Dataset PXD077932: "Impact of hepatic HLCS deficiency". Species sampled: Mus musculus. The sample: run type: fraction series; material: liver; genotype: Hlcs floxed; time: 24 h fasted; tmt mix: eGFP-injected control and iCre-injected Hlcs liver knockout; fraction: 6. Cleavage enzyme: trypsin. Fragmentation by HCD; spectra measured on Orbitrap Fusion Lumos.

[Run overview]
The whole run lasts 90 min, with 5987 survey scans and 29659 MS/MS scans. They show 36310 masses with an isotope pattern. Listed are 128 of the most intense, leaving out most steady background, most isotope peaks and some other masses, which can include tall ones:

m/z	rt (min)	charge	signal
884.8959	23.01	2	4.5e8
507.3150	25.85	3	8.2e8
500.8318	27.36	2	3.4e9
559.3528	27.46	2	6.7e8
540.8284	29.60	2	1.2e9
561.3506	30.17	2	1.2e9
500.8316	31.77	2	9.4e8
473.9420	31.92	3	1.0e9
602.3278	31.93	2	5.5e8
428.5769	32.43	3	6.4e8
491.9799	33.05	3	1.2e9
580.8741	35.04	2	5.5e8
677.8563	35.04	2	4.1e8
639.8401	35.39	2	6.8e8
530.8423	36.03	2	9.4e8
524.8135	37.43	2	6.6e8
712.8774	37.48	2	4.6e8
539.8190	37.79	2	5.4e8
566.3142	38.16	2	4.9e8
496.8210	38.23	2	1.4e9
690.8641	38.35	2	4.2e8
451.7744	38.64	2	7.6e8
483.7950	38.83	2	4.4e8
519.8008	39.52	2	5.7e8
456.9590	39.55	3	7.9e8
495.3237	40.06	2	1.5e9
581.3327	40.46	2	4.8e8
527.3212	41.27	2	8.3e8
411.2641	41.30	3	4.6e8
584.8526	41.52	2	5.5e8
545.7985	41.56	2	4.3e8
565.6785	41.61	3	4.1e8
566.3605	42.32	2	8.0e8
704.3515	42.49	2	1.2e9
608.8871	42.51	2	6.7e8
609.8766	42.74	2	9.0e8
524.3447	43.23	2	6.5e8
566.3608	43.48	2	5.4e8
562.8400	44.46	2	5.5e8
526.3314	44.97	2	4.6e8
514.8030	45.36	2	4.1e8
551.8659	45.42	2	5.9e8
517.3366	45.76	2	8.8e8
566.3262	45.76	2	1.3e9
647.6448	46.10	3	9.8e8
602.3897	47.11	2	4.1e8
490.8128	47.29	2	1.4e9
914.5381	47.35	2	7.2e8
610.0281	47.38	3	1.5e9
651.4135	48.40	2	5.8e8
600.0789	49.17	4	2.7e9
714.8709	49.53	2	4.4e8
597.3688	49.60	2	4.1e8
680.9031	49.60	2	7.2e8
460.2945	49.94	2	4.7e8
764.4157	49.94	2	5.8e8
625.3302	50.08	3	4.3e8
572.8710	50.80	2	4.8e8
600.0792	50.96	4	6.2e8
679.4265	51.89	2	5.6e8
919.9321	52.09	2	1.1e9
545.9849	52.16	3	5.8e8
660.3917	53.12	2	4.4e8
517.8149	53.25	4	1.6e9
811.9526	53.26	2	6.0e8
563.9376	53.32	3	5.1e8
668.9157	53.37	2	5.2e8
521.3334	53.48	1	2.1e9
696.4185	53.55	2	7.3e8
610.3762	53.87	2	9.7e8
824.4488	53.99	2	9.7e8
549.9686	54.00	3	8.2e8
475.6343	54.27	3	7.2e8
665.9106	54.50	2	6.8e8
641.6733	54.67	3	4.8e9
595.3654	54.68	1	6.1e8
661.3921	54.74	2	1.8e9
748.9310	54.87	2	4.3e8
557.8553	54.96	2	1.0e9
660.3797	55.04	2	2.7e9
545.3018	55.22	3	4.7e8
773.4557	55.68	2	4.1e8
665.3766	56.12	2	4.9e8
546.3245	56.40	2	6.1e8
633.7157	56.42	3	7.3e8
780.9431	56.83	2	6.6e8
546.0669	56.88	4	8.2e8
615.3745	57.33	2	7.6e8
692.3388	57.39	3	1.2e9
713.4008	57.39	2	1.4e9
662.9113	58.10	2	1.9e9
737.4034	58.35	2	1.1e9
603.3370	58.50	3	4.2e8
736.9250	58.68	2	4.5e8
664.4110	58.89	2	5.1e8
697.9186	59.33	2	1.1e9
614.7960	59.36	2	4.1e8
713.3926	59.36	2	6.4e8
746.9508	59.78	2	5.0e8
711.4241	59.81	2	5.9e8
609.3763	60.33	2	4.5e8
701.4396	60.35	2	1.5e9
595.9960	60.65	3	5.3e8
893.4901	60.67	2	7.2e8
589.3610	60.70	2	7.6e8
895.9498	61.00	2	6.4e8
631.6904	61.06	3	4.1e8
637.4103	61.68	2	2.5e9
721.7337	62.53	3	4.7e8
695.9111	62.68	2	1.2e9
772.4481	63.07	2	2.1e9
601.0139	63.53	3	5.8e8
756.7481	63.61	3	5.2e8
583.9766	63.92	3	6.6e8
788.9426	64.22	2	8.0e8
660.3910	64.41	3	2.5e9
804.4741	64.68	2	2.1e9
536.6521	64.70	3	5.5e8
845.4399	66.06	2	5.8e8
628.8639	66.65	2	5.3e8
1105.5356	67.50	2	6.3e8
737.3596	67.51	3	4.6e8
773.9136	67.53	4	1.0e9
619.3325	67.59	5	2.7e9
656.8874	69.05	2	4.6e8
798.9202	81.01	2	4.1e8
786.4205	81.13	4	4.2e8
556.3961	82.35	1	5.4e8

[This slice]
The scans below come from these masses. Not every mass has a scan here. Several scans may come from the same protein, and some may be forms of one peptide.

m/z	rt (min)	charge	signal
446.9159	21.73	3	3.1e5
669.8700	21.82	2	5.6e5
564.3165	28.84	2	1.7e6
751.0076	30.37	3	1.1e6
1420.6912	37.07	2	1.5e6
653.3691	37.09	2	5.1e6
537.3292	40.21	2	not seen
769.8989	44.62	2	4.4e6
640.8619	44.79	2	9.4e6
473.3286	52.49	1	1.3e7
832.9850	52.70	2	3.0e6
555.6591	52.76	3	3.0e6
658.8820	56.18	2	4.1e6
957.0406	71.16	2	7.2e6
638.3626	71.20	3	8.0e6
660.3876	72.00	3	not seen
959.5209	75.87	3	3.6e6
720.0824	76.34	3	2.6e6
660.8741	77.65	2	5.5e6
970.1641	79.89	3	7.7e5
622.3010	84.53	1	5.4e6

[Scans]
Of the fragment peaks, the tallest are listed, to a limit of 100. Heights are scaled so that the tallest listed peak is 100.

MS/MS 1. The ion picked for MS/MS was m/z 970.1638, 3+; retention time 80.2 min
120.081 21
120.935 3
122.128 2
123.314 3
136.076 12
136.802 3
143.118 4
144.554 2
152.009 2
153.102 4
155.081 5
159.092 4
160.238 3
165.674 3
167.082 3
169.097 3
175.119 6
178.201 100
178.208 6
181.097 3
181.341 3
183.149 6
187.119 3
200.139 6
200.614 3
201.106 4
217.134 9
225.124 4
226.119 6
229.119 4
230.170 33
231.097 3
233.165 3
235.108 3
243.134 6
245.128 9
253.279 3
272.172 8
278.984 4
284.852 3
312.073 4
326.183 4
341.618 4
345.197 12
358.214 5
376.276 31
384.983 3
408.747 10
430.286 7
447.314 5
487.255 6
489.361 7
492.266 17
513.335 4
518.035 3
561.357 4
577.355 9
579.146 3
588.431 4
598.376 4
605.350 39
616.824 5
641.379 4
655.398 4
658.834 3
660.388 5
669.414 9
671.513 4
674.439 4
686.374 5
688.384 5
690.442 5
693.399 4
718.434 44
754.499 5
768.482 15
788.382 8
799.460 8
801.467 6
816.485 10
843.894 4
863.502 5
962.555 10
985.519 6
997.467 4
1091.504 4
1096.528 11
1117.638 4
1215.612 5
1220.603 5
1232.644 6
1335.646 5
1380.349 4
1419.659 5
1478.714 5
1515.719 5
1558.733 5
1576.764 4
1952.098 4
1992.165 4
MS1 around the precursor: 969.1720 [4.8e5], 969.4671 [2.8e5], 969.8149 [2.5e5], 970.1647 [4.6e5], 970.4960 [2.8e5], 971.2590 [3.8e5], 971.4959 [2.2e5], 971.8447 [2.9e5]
Suggested sequence: (tmt)-DFLLPFLEEPMDTEADLQFRPR
How sure: high
Peak assignments: 175.119 (y_1), 272.172 (y_2), 816.485 (y_6), 408.747 (y_6++), 1232.644 (y_10), 616.824 (y_10++), 1478.714 (y_12), 788.382 (y_13++), 345.197 (b_1), 492.266 (b_2), 605.350 (b_3), 718.434 (b_4), 962.555 (b_6), 686.374 (y_5-NH3), 799.460 (y_6-NH3), 985.519 (y_8-NH3), 1215.612 (y_10-NH3), 1558.733 (y_13-NH3), 843.894 (y_14-H2O++), 577.355 (a_3), 690.442 (a_4), 358.214 (internal LPF), 487.255 (internal PFLE), 120.081 (immonium F), 230.170 (intact tag)

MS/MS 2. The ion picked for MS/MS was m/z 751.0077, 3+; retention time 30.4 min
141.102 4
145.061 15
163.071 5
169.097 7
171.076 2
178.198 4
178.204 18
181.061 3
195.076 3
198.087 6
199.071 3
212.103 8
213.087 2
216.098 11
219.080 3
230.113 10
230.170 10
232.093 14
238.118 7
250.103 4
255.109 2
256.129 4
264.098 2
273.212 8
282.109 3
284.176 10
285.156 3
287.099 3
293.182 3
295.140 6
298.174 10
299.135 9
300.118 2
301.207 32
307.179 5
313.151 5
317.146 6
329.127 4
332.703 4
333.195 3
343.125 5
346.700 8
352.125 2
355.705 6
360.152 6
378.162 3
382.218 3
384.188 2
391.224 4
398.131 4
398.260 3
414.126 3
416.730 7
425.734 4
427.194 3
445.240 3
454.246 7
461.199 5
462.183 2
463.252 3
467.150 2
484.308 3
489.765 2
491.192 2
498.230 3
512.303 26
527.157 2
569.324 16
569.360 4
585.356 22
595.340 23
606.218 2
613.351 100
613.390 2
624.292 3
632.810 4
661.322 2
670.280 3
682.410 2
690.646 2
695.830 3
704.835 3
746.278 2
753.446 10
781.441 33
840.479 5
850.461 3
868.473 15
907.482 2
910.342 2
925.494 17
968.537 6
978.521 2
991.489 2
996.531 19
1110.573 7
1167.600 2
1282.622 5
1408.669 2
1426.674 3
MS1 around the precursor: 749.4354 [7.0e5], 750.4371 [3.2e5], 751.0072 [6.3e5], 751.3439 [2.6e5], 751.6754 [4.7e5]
Suggested sequence: (tmt)-APNTPASGANGDGSMSQTQSGS
How sure: high
Peak assignments: 163.071 (y_2), 250.103 (y_3), 378.162 (y_4), 301.207 (b_1), 398.260 (b_2), 512.303 (b_3), 613.351 (b_4), 781.441 (b_6), 868.473 (b_7), 925.494 (b_8), 996.531 (b_9), 1110.573 (b_10), 1167.600 (b_11), 1282.622 (b_12), 1426.674 (b_14), 145.061 (y_2-H2O), 232.093 (y_3-H2O), 360.152 (y_4-H2O), 461.199 (y_5-H2O), 462.183 (y_5-NH3), 595.340 (b_4-H2O), 850.461 (b_7-H2O), 907.482 (b_8-H2O), 978.521 (b_9-H2O), 1408.669 (b_14-H2O), 273.212 (a_1), 484.308 (a_3), 585.356 (a_4), 753.446 (a_6), 840.479 (a_7), 968.537 (a_9), 141.102 (internal PA-CO), 169.097 (internal PA), 198.087 (internal NT-H2O), 212.103 (internal PN), 216.098 (internal NT), 219.080 (internal SM), 230.113 (internal QT), 238.118 (internal PAS-H2O), 256.129 (internal PAS), 287.099 (internal NGD), 295.140 (internal PNT-H2O), 299.135 (internal SQT-H2O), 313.151 (internal PNT), 317.146 (internal SQT), 384.188 (internal NTPA), 498.230 (internal PASGAN), 230.170 (intact tag)

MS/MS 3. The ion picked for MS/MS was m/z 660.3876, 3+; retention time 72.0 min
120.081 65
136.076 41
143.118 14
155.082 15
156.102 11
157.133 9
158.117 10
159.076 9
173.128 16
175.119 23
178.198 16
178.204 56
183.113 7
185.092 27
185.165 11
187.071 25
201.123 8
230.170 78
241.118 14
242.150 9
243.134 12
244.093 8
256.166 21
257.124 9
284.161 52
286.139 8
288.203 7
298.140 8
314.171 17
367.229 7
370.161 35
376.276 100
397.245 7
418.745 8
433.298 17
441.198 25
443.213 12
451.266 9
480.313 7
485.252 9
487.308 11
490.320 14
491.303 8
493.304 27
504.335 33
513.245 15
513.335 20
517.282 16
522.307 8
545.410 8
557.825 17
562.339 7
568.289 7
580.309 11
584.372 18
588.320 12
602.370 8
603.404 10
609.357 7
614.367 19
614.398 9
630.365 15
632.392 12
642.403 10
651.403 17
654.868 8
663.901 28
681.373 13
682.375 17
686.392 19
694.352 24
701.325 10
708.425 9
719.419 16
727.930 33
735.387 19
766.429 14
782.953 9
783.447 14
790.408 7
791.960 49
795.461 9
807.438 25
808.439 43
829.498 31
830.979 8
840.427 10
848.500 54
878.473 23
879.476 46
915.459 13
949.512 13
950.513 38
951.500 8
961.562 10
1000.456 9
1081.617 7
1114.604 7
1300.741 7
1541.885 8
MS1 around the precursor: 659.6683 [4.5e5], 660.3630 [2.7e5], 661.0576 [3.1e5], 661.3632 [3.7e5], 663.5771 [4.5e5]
Suggested sequence: (ac)-AAVLQQVLERPELNK(tmt)
How sure: high
Peak assignments: 376.276 (y_1), 490.320 (y_2), 603.404 (y_3), 829.498 (y_5), 493.304 (y_6++), 557.825 (y_7++), 614.367 (y_8++), 663.901 (y_9++), 727.930 (y_10++), 791.960 (y_11++), 848.500 (y_12++), 185.092 (b_2), 284.161 (b_3), 397.245 (b_4), 719.419 (y_10-NH3++), 782.953 (y_11-H2O++), 783.447 (y_11-NH3++), 256.166 (a_3), 230.170 (intact tag)

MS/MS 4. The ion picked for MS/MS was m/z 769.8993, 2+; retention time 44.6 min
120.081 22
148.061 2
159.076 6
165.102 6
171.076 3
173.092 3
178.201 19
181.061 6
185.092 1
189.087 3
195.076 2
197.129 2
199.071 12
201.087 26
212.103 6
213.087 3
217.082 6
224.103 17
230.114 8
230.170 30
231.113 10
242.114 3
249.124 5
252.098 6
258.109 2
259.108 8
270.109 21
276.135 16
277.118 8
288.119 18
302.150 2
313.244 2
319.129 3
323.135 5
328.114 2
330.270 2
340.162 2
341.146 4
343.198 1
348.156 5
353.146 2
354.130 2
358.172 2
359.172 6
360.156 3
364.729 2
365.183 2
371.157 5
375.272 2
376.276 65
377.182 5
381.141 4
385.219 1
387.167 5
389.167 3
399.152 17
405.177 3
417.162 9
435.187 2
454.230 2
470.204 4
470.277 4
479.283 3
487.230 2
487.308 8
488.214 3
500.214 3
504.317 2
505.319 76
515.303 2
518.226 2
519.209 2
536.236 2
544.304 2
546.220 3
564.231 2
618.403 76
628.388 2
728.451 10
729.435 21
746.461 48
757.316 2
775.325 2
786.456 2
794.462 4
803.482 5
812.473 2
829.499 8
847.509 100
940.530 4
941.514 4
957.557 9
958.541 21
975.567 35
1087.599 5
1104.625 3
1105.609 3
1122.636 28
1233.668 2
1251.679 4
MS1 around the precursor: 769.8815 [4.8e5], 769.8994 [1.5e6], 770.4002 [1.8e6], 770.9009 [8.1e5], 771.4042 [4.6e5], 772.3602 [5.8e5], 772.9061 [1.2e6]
Suggested sequence: ESAEFQTQLEK(tmt)
How sure: high
Peak assignments: 376.276 (y_1), 505.319 (y_2), 618.403 (y_3), 746.461 (y_4), 847.509 (y_5), 975.567 (y_6), 1122.636 (y_7), 1251.679 (y_8), 217.082 (b_2), 288.119 (b_3), 417.162 (b_4), 564.231 (b_5), 487.308 (y_2-H2O), 728.451 (y_4-H2O), 729.435 (y_4-NH3), 829.499 (y_5-H2O), 957.557 (y_6-H2O), 958.541 (y_6-NH3), 479.283 (y_6-H2O++), 1104.625 (y_7-H2O), 1105.609 (y_7-NH3), 1233.668 (y_8-H2O), 199.071 (b_2-H2O), 270.109 (b_3-H2O), 399.152 (b_4-H2O), 546.220 (b_5-H2O), 775.325 (b_7-H2O), 189.087 (a_2), 389.167 (a_4), 536.236 (a_5), 159.076 (internal SA), 173.092 (internal AE-CO), 201.087 (internal AE), 212.103 (internal QT-H2O), 230.114 (internal QT), 249.124 (internal EF-CO), 259.108 (internal EF-H2O), 276.135 (internal FQ), 277.118 (internal EF), 340.162 (internal QTQ-H2O), 343.198 (internal TQL), 348.156 (internal AEF), 358.172 (internal QTQ), 359.172 (internal FQT-H2O), 377.182 (internal FQT), 387.167 (internal EFQ-H2O), 405.177 (internal EFQ), 435.187 (internal SAEF), 120.081 (immonium F), 230.170 (intact tag)

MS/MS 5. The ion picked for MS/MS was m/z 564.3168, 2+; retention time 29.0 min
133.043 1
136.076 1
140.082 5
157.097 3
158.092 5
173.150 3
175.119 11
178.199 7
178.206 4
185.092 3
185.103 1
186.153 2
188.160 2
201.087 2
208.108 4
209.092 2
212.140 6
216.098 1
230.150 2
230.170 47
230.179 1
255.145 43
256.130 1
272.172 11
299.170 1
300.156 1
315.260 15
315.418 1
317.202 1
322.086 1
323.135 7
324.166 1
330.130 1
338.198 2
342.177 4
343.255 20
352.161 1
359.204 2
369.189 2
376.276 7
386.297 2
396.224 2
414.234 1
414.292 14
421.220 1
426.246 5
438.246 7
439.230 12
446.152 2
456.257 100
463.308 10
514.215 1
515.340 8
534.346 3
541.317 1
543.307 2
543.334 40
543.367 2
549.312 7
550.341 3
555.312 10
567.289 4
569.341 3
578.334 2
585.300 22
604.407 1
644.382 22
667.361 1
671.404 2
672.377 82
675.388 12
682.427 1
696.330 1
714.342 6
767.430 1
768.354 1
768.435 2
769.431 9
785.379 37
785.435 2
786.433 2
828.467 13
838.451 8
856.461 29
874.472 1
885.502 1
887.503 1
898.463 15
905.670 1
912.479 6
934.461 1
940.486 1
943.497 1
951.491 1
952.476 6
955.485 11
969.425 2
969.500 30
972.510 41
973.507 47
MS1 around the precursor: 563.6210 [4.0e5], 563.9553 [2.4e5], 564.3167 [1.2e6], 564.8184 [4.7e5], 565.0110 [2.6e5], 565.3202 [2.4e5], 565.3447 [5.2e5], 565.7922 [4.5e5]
Suggested sequence: (tmt)-IAEEPSPR
How sure: high
Peak assignments: 175.119 (y_1), 272.172 (y_2), 359.204 (y_3), 456.257 (y_4), 585.300 (y_5), 714.342 (y_6), 785.379 (y_7), 343.255 (b_1), 414.292 (b_2), 543.334 (b_3), 672.377 (b_4), 769.431 (b_5), 856.461 (b_6), 158.092 (y_1-NH3), 255.145 (y_2-NH3), 342.177 (y_3-NH3), 438.246 (y_4-H2O), 439.230 (y_4-NH3), 567.289 (y_5-H2O), 696.330 (y_6-H2O), 768.354 (y_7-NH3), 838.451 (b_6-H2O), 315.260 (a_1), 386.297 (a_2), 515.340 (a_3), 644.382 (a_4), 828.467 (a_6), 555.312 (p-H2O++), 157.097 (internal PS-CO), 185.092 (internal PS), 201.087 (internal AE), 330.130 (internal AEE), 230.170 (intact tag)

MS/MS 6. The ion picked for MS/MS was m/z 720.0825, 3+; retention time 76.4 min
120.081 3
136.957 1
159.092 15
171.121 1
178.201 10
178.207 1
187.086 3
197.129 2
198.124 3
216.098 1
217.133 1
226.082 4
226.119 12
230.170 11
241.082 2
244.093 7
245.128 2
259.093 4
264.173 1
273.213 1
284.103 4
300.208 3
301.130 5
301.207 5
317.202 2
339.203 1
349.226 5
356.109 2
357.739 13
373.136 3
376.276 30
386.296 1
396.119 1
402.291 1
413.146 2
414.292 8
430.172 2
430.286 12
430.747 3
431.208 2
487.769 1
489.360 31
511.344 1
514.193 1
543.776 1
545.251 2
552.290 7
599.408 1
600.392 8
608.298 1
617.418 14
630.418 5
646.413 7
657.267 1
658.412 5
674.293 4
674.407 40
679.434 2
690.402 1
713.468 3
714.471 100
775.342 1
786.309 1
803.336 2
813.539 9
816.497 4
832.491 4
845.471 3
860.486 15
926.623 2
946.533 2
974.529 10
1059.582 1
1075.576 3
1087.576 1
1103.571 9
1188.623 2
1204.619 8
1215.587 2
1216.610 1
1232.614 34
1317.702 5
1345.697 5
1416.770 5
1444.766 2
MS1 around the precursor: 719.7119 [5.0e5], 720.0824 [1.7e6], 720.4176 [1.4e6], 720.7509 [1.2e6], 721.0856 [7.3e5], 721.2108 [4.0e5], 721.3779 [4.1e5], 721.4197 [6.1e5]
Suggested sequence: (tmt)-ALPFW(ox)NEEIVPQIK(tmt)
How sure: low
Competing matches: (tmt)-ALP(ox)FWNEEIVPQIK(tmt) (very low)
Same sequence; the site is what is uncertain.
Peak assignments (first sequence): 376.276 (y_1), 489.360 (y_2), 617.418 (y_3), 714.471 (y_4), 357.739 (y_4++), 813.539 (y_5), 926.623 (y_6), 301.207 (b_1), 414.292 (b_2), 511.344 (b_3), 658.412 (b_4), 860.486 (b_5), 974.529 (b_6), 1103.571 (b_7), 1232.614 (b_8), 1345.697 (b_9), 1444.766 (b_10), 599.408 (y_3-H2O), 600.392 (y_3-NH3), 349.226 (y_4-NH3++), 1215.587 (b_8-NH3), 273.213 (a_1), 386.296 (a_2), 630.418 (a_4), 832.491 (a_5), 946.533 (a_6), 1075.576 (a_7), 1204.619 (a_8), 1317.702 (a_9), 1416.770 (a_10), 197.129 (internal VP), 198.124 (internal PQ-CO), 216.098 (internal NE-CO), 217.133 (internal PF-CO), 226.082 (internal NE-H2O), 226.119 (internal PQ), 241.082 (internal EE-H2O), 244.093 (internal NE), 245.128 (internal PF), 259.093 (internal EE), 339.203 (internal PQI), 373.136 (internal NEE), 120.081 (immonium F), 159.092 (immonium W), 230.170 (intact tag)

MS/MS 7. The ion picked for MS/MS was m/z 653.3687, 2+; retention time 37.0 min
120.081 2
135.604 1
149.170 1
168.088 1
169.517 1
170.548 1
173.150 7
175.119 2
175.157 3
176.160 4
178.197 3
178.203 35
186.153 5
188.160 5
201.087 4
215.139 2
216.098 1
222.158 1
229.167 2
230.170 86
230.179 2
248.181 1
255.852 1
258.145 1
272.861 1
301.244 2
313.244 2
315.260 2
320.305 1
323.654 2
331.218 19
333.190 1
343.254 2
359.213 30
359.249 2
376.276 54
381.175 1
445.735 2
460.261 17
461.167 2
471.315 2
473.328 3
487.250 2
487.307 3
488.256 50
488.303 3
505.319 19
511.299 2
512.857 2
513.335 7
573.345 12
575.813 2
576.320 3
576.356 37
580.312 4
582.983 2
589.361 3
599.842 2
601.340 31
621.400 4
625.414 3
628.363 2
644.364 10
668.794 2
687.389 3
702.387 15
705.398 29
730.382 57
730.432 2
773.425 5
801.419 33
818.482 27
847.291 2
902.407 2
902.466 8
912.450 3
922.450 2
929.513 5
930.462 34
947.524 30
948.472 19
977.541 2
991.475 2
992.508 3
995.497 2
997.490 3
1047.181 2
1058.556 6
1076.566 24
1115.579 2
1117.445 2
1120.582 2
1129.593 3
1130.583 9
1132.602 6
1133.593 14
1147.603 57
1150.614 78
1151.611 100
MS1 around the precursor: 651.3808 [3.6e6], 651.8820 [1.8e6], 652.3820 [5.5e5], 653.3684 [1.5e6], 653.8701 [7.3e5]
Suggested sequence: (tmt)-EELEAEK(tmt)
How sure: high
Peak assignments: 376.276 (y_1), 505.319 (y_2), 576.356 (y_3), 705.398 (y_4), 818.482 (y_5), 947.524 (y_6), 359.213 (b_1), 488.256 (b_2), 601.340 (b_3), 730.382 (b_4), 801.419 (b_5), 930.462 (b_6), 359.249 (y_1-NH3), 487.307 (y_2-H2O), 687.389 (y_4-H2O), 929.513 (y_6-H2O), 912.450 (b_6-H2O), 331.218 (a_1), 460.261 (a_2), 573.345 (a_3), 702.387 (a_4), 773.425 (a_5), 902.466 (a_6), 644.364 (p-H2O++), 201.087 (internal EA), 230.170 (intact tag)

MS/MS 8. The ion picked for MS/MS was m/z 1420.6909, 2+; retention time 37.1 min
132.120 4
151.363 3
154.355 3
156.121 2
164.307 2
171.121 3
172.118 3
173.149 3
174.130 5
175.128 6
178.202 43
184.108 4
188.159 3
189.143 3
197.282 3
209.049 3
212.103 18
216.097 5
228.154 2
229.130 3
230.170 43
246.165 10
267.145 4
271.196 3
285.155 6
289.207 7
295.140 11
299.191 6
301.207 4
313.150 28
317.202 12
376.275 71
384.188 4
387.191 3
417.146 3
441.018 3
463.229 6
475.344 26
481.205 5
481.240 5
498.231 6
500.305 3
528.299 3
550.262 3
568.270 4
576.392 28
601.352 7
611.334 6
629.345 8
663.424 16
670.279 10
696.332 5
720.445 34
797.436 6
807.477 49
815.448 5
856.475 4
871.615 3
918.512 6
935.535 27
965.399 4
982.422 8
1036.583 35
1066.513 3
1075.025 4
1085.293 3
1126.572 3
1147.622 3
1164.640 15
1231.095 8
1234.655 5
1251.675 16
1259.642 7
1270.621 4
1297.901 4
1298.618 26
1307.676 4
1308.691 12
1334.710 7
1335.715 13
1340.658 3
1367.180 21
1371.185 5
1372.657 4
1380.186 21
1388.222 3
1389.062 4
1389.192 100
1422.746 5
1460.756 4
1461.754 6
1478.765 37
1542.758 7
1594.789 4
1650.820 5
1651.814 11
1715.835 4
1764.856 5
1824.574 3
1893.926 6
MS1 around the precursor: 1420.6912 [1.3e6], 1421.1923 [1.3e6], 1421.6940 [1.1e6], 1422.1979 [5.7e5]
Suggested sequence: (tmt)-AP(ox)NTPASGANGDGSM(ox)SQTQSGSTVK(tmt)
How sure: medium
Peak assignments: 376.275 (y_1), 475.344 (y_2), 576.392 (y_3), 663.424 (y_4), 720.445 (y_5), 807.477 (y_6), 935.535 (y_7), 1036.583 (y_8), 1164.640 (y_9), 1251.675 (y_10), 1542.758 (y_13), 301.207 (b_1), 528.299 (b_3), 629.345 (b_4), 797.436 (b_6), 1126.572 (b_10), 1298.618 (b_12), 918.512 (y_7-NH3), 1147.622 (y_9-NH3), 1234.655 (y_10-NH3), 1334.710 (y_11-CH4SO), 1478.765 (y_13-CH4SO), 1650.820 (y_15-CH4SO), 1764.856 (y_16-CH4SO), 611.334 (b_4-H2O), 500.305 (a_3), 601.352 (a_4), 1270.621 (a_12), 216.097 (internal ASG), 295.140 (internal NTP-H2O), 313.150 (internal NTP), 384.188 (internal NTPA), 498.231 (internal PASGAN), 230.170 (intact tag)

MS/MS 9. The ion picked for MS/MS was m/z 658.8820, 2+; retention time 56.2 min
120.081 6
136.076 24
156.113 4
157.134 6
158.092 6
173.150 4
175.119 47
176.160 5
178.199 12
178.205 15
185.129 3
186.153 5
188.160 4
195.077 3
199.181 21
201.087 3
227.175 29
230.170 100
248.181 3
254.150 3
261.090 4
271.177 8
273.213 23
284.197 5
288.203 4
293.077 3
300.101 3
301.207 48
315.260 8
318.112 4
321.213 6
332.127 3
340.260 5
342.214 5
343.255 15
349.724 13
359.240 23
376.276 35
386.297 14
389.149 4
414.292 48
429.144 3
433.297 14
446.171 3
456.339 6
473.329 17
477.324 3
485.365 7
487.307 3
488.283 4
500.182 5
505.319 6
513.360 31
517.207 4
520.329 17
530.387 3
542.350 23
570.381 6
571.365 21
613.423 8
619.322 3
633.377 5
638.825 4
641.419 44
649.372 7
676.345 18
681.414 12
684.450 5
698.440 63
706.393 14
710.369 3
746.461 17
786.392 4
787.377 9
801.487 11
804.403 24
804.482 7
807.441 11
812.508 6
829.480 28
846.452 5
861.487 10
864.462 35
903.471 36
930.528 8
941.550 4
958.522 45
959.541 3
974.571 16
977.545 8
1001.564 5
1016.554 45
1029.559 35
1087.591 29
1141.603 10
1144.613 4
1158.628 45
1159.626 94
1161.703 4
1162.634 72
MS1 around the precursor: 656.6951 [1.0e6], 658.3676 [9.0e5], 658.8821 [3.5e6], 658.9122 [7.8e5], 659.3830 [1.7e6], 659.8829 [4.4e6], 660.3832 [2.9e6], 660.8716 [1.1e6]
Suggested sequence: (tmt)-ALVQGMEAIR
How sure: high
Peak assignments: 175.119 (y_1), 288.203 (y_2), 359.240 (y_3), 488.283 (y_4), 619.322 (y_5), 676.345 (y_6), 804.403 (y_7), 903.471 (y_8), 1016.554 (y_9), 301.207 (b_1), 414.292 (b_2), 513.360 (b_3), 641.419 (b_4), 698.440 (b_5), 829.480 (b_6), 958.522 (b_7), 1029.559 (b_8), 158.092 (y_1-NH3), 271.177 (y_2-NH3), 342.214 (y_3-NH3), 786.392 (y_7-H2O), 787.377 (y_7-NH3), 681.414 (b_5-NH3), 273.213 (a_1), 386.297 (a_2), 485.365 (a_3), 613.423 (a_4), 801.487 (a_6), 930.528 (a_7), 1001.564 (a_8), 157.134 (internal AI-CO), 185.129 (internal AI), 201.087 (internal EA), 261.090 (internal ME), 300.101 (internal GME-H2O), 318.112 (internal GME), 332.127 (internal MEA), 389.149 (internal GMEA), 446.171 (internal QGME), 230.170 (intact tag)

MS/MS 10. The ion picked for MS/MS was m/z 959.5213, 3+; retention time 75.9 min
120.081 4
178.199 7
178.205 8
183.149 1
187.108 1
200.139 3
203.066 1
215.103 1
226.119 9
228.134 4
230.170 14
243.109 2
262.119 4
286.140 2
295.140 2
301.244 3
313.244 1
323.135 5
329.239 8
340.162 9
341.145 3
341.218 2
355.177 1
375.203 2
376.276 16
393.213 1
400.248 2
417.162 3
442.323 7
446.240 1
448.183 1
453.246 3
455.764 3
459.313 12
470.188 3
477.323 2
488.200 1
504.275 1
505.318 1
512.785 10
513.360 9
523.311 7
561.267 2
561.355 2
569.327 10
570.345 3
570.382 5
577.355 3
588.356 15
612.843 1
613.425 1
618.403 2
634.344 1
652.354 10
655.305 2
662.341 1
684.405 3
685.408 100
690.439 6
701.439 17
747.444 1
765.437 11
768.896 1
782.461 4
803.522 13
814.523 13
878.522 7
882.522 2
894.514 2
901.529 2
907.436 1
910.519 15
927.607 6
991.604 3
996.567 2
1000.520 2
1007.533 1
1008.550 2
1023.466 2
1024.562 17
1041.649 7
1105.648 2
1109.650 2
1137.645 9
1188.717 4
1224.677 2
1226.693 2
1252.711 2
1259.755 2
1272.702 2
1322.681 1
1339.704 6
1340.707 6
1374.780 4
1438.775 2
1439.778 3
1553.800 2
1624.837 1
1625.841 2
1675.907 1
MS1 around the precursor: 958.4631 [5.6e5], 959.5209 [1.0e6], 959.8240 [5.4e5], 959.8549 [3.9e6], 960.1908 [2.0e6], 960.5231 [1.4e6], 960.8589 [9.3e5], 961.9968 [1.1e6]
Suggested sequence: (tmt)-VLAGDPQNISDVDAFNLLLEM(ox)K(tmt)
How sure: high
Peak assignments: 376.276 (y_1), 523.311 (y_2), 652.354 (y_3), 765.437 (y_4), 878.522 (y_5), 991.604 (y_6), 1105.648 (y_7), 1252.711 (y_8), 329.239 (b_1), 442.323 (b_2), 513.360 (b_3), 570.382 (b_4), 685.408 (b_5), 782.461 (b_6), 910.519 (b_7), 1024.562 (b_8), 1137.645 (b_9), 1224.677 (b_10), 1339.704 (b_11), 1438.775 (b_12), 1553.800 (b_13), 1624.837 (b_14), 459.313 (y_2-CH4SO), 588.356 (y_3-CH4SO), 634.344 (y_3-H2O), 701.439 (y_4-CH4SO), 814.523 (y_5-CH4SO), 927.607 (y_6-CH4SO), 1041.649 (y_7-CH4SO), 1188.717 (y_8-CH4SO), 1259.755 (y_9-CH4SO), 1374.780 (y_10-CH4SO), 1675.907 (y_13-CH4SO), 1007.533 (b_8-NH3), 1322.681 (b_11-NH3), 301.244 (a_1), 882.522 (a_7), 996.567 (a_8), 1109.650 (a_9), 187.108 (internal DV-CO), 200.139 (internal NI-CO), 203.066 (internal SD), 215.103 (internal DV), 226.119 (internal PQ), 228.134 (internal NI), 243.109 (internal QN), 262.119 (internal FN), 286.140 (internal VDA), 340.162 (internal PQN), 341.145 (internal DPQ), 341.218 (internal NLL), 375.203 (internal FNL), 417.162 (internal SDVD), 446.240 (internal AFNL), 448.183 (internal DAFN), 453.246 (internal PQNI), 655.305 (internal PQNISD), 120.081 (immonium F), 230.170 (intact tag), 1340.707 (b_11 13C), 1439.778 (b_12 13C), 1625.841 (b_14 13C)

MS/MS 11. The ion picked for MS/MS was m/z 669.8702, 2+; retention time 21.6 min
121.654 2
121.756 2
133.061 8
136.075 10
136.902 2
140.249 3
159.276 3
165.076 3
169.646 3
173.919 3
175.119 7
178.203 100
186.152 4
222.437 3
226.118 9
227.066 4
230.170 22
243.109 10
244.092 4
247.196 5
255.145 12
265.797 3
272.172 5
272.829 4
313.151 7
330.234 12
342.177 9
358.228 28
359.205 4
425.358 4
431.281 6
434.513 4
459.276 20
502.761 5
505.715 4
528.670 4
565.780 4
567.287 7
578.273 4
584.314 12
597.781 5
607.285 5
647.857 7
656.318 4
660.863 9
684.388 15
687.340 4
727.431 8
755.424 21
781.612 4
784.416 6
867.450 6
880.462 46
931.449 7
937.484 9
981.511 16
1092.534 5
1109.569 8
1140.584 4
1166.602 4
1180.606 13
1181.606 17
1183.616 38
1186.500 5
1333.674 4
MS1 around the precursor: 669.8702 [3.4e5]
Suggested sequence: (tmt)-QTPQAPQSPR
How sure: high
Peak assignments: 175.119 (y_1), 272.172 (y_2), 359.205 (y_3), 584.314 (y_5), 880.462 (y_8), 981.511 (y_9), 358.228 (b_1), 459.276 (b_2), 684.388 (b_4), 755.424 (b_5), 255.145 (y_2-NH3), 342.177 (y_3-NH3), 567.287 (y_5-NH3), 330.234 (a_1), 431.281 (a_2), 727.431 (a_5), 660.863 (p-H2O++), 313.151 (internal PQS), 230.170 (intact tag)

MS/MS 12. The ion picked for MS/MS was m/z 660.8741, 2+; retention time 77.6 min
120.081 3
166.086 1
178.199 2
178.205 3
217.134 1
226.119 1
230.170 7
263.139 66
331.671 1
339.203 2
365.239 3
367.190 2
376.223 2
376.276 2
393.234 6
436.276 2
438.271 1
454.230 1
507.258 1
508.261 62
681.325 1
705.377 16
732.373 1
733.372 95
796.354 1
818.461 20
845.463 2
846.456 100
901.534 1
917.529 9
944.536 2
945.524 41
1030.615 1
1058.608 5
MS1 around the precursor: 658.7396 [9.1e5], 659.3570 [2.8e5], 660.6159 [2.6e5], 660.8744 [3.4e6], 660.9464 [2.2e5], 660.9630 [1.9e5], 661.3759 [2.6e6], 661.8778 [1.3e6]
Suggested sequence: (tmt)-YDPGALVIPF
How sure: high
Peak assignments: 166.086 (y_1), 263.139 (y_2), 376.223 (y_3), 393.234 (b_1), 508.261 (b_2), 733.372 (b_5), 846.456 (b_6), 945.524 (b_7), 1058.608 (b_8), 365.239 (a_1), 705.377 (a_5), 818.461 (a_6), 917.529 (a_7), 1030.615 (a_8), 226.119 (internal PGA), 339.203 (internal PGAL), 438.271 (internal PGALV), 120.081 (immonium F), 230.170 (intact tag)

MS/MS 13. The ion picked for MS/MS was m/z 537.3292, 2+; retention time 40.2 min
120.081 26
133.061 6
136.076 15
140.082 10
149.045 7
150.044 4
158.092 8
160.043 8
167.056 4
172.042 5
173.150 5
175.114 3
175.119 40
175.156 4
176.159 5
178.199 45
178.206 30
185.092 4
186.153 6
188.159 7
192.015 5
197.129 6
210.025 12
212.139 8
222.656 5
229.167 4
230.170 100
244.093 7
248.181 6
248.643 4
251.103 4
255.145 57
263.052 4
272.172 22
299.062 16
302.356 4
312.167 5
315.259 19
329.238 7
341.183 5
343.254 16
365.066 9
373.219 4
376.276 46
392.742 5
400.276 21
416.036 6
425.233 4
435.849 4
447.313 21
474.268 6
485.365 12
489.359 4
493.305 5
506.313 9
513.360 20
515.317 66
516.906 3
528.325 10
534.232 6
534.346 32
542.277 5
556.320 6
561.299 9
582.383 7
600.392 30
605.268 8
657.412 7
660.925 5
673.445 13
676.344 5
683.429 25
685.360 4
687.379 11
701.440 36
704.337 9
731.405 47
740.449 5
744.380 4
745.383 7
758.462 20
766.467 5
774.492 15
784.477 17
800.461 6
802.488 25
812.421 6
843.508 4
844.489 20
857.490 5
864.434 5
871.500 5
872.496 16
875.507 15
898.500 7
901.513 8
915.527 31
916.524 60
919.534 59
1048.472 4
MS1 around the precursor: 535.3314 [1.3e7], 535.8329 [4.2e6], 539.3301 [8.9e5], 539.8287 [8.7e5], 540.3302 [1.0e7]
Suggested sequence: (tmt)-LGLSTTPR
How sure: high
Peak assignments: 175.119 (y_1), 272.172 (y_2), 373.219 (y_3), 474.268 (y_4), 561.299 (y_5), 731.405 (y_7), 343.254 (b_1), 400.276 (b_2), 513.360 (b_3), 600.392 (b_4), 701.440 (b_5), 802.488 (b_6), 158.092 (y_1-NH3), 255.145 (y_2-NH3), 582.383 (b_4-H2O), 683.429 (b_5-H2O), 784.477 (b_6-H2O), 315.259 (a_1), 485.365 (a_3), 673.445 (a_5), 774.492 (a_6), 528.325 (p-H2O++), 230.170 (intact tag)

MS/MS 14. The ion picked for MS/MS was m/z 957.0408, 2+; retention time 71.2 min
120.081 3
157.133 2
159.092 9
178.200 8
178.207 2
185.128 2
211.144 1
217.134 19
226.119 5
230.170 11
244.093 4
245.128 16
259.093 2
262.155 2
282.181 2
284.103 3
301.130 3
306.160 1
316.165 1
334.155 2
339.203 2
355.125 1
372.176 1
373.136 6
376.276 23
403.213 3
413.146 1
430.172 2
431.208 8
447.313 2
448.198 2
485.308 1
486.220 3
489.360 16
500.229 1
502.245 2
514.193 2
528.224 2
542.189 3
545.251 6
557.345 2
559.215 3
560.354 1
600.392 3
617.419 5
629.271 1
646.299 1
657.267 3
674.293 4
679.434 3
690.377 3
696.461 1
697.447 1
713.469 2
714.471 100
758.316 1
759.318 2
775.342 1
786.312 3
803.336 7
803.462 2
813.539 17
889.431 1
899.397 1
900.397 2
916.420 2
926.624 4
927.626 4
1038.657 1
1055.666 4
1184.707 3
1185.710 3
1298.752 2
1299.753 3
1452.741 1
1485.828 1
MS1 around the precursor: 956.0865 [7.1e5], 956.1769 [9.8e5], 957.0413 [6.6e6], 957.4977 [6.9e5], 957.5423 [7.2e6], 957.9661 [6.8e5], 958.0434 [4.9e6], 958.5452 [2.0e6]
Suggested sequence: ALPFWNEEIVPQIK(tmt)
How sure: high
Peak assignments: 376.276 (y_1), 489.360 (y_2), 617.419 (y_3), 714.471 (y_4), 813.539 (y_5), 926.624 (y_6), 1055.666 (y_7), 1184.707 (y_8), 1298.752 (y_9), 185.128 (b_2), 282.181 (b_3), 600.392 (y_3-NH3), 696.461 (y_4-H2O), 697.447 (y_4-NH3), 157.133 (a_2), 211.144 (internal LP), 217.134 (internal PF-CO), 226.119 (internal PQ), 244.093 (internal NE), 245.128 (internal PF), 259.093 (internal EE), 301.130 (internal WN), 306.160 (internal FW-CO), 334.155 (internal FW), 339.203 (internal PQI), 355.125 (internal NEE-H2O), 372.176 (internal EEI), 373.136 (internal NEE), 430.172 (internal WNE), 431.208 (internal PFW), 448.198 (internal FWN), 486.220 (internal NEEI), 545.251 (internal PFWN), 559.215 (internal WNEE), 674.293 (internal PFWNE), 803.336 (internal PFWNEE), 120.081 (immonium F), 159.092 (immonium W), 230.170 (intact tag), 927.626 (y_6 13C), 1185.710 (y_8 13C), 1299.753 (y_9 13C)

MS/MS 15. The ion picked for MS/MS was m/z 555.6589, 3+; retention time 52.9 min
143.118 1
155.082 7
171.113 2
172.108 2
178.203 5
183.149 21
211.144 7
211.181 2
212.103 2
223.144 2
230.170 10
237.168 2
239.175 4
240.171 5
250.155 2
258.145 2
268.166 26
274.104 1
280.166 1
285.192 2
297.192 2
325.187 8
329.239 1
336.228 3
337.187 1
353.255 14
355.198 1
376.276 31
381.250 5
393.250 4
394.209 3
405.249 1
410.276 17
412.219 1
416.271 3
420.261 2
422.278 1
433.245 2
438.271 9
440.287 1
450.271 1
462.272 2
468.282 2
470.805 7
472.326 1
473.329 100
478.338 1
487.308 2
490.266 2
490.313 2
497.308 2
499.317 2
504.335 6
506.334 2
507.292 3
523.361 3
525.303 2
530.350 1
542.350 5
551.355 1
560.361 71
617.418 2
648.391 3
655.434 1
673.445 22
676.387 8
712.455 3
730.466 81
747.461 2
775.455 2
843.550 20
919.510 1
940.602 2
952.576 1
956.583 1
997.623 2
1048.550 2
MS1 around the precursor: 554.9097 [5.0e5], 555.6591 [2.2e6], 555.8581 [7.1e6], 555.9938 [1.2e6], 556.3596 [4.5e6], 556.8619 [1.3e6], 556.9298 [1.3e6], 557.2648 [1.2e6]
Suggested sequence: (tmt)-VSPYVSGEIQK(tmt)
How sure: fairly high
Peak assignments: 376.276 (y_1), 504.335 (y_2), 617.418 (y_3), 329.239 (b_1), 416.271 (b_2), 676.387 (b_4), 775.455 (b_5), 919.510 (b_7), 1048.550 (b_8), 487.308 (y_2-NH3), 648.391 (a_4), 747.461 (a_5), 230.170 (intact tag)

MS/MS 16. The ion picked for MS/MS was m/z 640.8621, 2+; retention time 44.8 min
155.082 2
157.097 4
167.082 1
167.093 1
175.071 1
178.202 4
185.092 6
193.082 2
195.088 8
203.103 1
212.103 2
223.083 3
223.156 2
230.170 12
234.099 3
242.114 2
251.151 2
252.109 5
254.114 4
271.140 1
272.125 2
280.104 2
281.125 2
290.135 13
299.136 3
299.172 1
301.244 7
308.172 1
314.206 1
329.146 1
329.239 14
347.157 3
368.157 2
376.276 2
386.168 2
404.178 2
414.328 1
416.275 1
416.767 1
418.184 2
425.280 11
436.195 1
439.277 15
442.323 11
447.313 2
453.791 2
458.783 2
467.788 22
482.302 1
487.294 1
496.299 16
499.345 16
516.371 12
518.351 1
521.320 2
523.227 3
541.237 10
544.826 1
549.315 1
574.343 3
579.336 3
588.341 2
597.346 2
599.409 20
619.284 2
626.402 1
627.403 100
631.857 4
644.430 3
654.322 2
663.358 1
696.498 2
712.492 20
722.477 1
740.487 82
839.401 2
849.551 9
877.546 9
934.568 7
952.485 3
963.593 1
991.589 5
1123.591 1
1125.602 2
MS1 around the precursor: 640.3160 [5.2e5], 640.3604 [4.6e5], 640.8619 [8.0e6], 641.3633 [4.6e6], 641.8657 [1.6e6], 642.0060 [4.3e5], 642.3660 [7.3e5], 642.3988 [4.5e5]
Suggested sequence: (tmt)-VLGQLHGGPSS
How sure: high
Peak assignments: 193.082 (y_2), 290.135 (y_3), 347.157 (y_4), 404.178 (y_5), 541.237 (y_6), 654.322 (y_7), 839.401 (y_9), 952.485 (y_10), 329.239 (b_1), 442.323 (b_2), 499.345 (b_3), 627.403 (b_4), 740.487 (b_5), 877.546 (b_6), 439.277 (b_6++), 934.568 (b_7), 467.788 (b_7++), 991.589 (b_8), 496.299 (b_8++), 544.826 (b_9++), 588.341 (b_10++), 175.071 (y_2-H2O), 272.125 (y_3-H2O), 329.146 (y_4-H2O), 386.168 (y_5-H2O), 523.227 (y_6-H2O), 722.477 (b_5-H2O), 458.783 (b_7-H2O++), 487.294 (b_8-H2O++), 579.336 (b_10-H2O++), 301.244 (a_1), 414.328 (a_2), 599.409 (a_4), 712.492 (a_5), 849.551 (a_6), 963.593 (a_8), 631.857 (p-H2O++), 155.082 (internal GP), 157.097 (internal PS-CO), 167.082 (internal PS-H2O), 167.093 (internal HG-CO), 185.092 (internal PS), 195.088 (internal HG), 212.103 (internal GGP), 223.156 (internal LH-CO), 242.114 (internal GPS), 251.151 (internal LH), 252.109 (internal HGG), 299.136 (internal GGPS), 299.172 (internal LGQ), 308.172 (internal LHG), 230.170 (intact tag)

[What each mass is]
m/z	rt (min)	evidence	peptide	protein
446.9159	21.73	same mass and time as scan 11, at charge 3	(tmt)-QTPQAPQSPR	Tpr
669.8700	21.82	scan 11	(tmt)-QTPQAPQSPR	Tpr
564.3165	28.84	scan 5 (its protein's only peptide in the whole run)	(tmt)-IAEEPSPR	Sh3bp2 (rests on one peptide)
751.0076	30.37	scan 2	(tmt)-APNTPASGANGDGSMSQTQSGS	Protease 1 (P15636) of Achromobacter lyticus, a contaminant
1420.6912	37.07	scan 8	(tmt)-AP(ox)NTPASGANGDGSM(ox)SQTQSGSTVK(tmt) (uncertain)	Protease 1 (P15636) of Achromobacter lyticus, a contaminant, if the peptide is right
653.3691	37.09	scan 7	(tmt)-EELEAEK(tmt)	Tpr
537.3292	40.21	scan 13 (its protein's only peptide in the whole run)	(tmt)-LGLSTTPR	Rin3 (rests on one peptide)
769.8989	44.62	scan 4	ESAEFQTQLEK(tmt)	Tpr
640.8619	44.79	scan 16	(tmt)-VLGQLHGGPSS	Protease 1 (P15636) of Achromobacter lyticus, a contaminant
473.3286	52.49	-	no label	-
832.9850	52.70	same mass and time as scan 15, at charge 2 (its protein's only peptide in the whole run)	(tmt)-VSPYVSGEIQK(tmt)	Ifi35 (rests on one peptide)
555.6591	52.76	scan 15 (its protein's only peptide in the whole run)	(tmt)-VSPYVSGEIQK(tmt)	Ifi35 (rests on one peptide)
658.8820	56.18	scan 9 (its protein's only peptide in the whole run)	(tmt)-ALVQGMEAIR	Ido2 (rests on one peptide)
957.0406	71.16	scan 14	ALPFWNEEIVPQIK(tmt)	Pgam1
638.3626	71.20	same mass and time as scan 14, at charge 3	ALPFWNEEIVPQIK(tmt)	Pgam1
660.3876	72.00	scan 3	(ac)-AAVLQQVLERPELNK(tmt)	Tpr
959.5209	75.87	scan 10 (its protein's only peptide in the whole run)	(tmt)-VLAGDPQNISDVDAFNLLLEM(ox)K(tmt)	Trabd (rests on one peptide)
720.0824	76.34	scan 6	(tmt)-ALPFW(ox)NEEIVPQIK(tmt) (uncertain)	Pgam1, if the peptide is right
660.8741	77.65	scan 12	(tmt)-YDPGALVIPF	Ola1
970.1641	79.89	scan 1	(tmt)-DFLLPFLEEPMDTEADLQFRPR	Psmd3
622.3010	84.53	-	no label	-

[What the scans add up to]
- Scans 2 and 16: 2 peptides of Protease 1 (P15636, Achromobacter lyticus), a common contaminant. These scans cover residues 287-308 and 410-420 of its 653 residues. Scan 8 may belong here too.
- Scans 3, 4, 7 and 11: 4 peptides of Nucleoprotein TPR (Tpr, F6ZDS4). These scans cover residues 76-90, 192-198, 1070-1080 and 2134-2143 of its 2431 residues.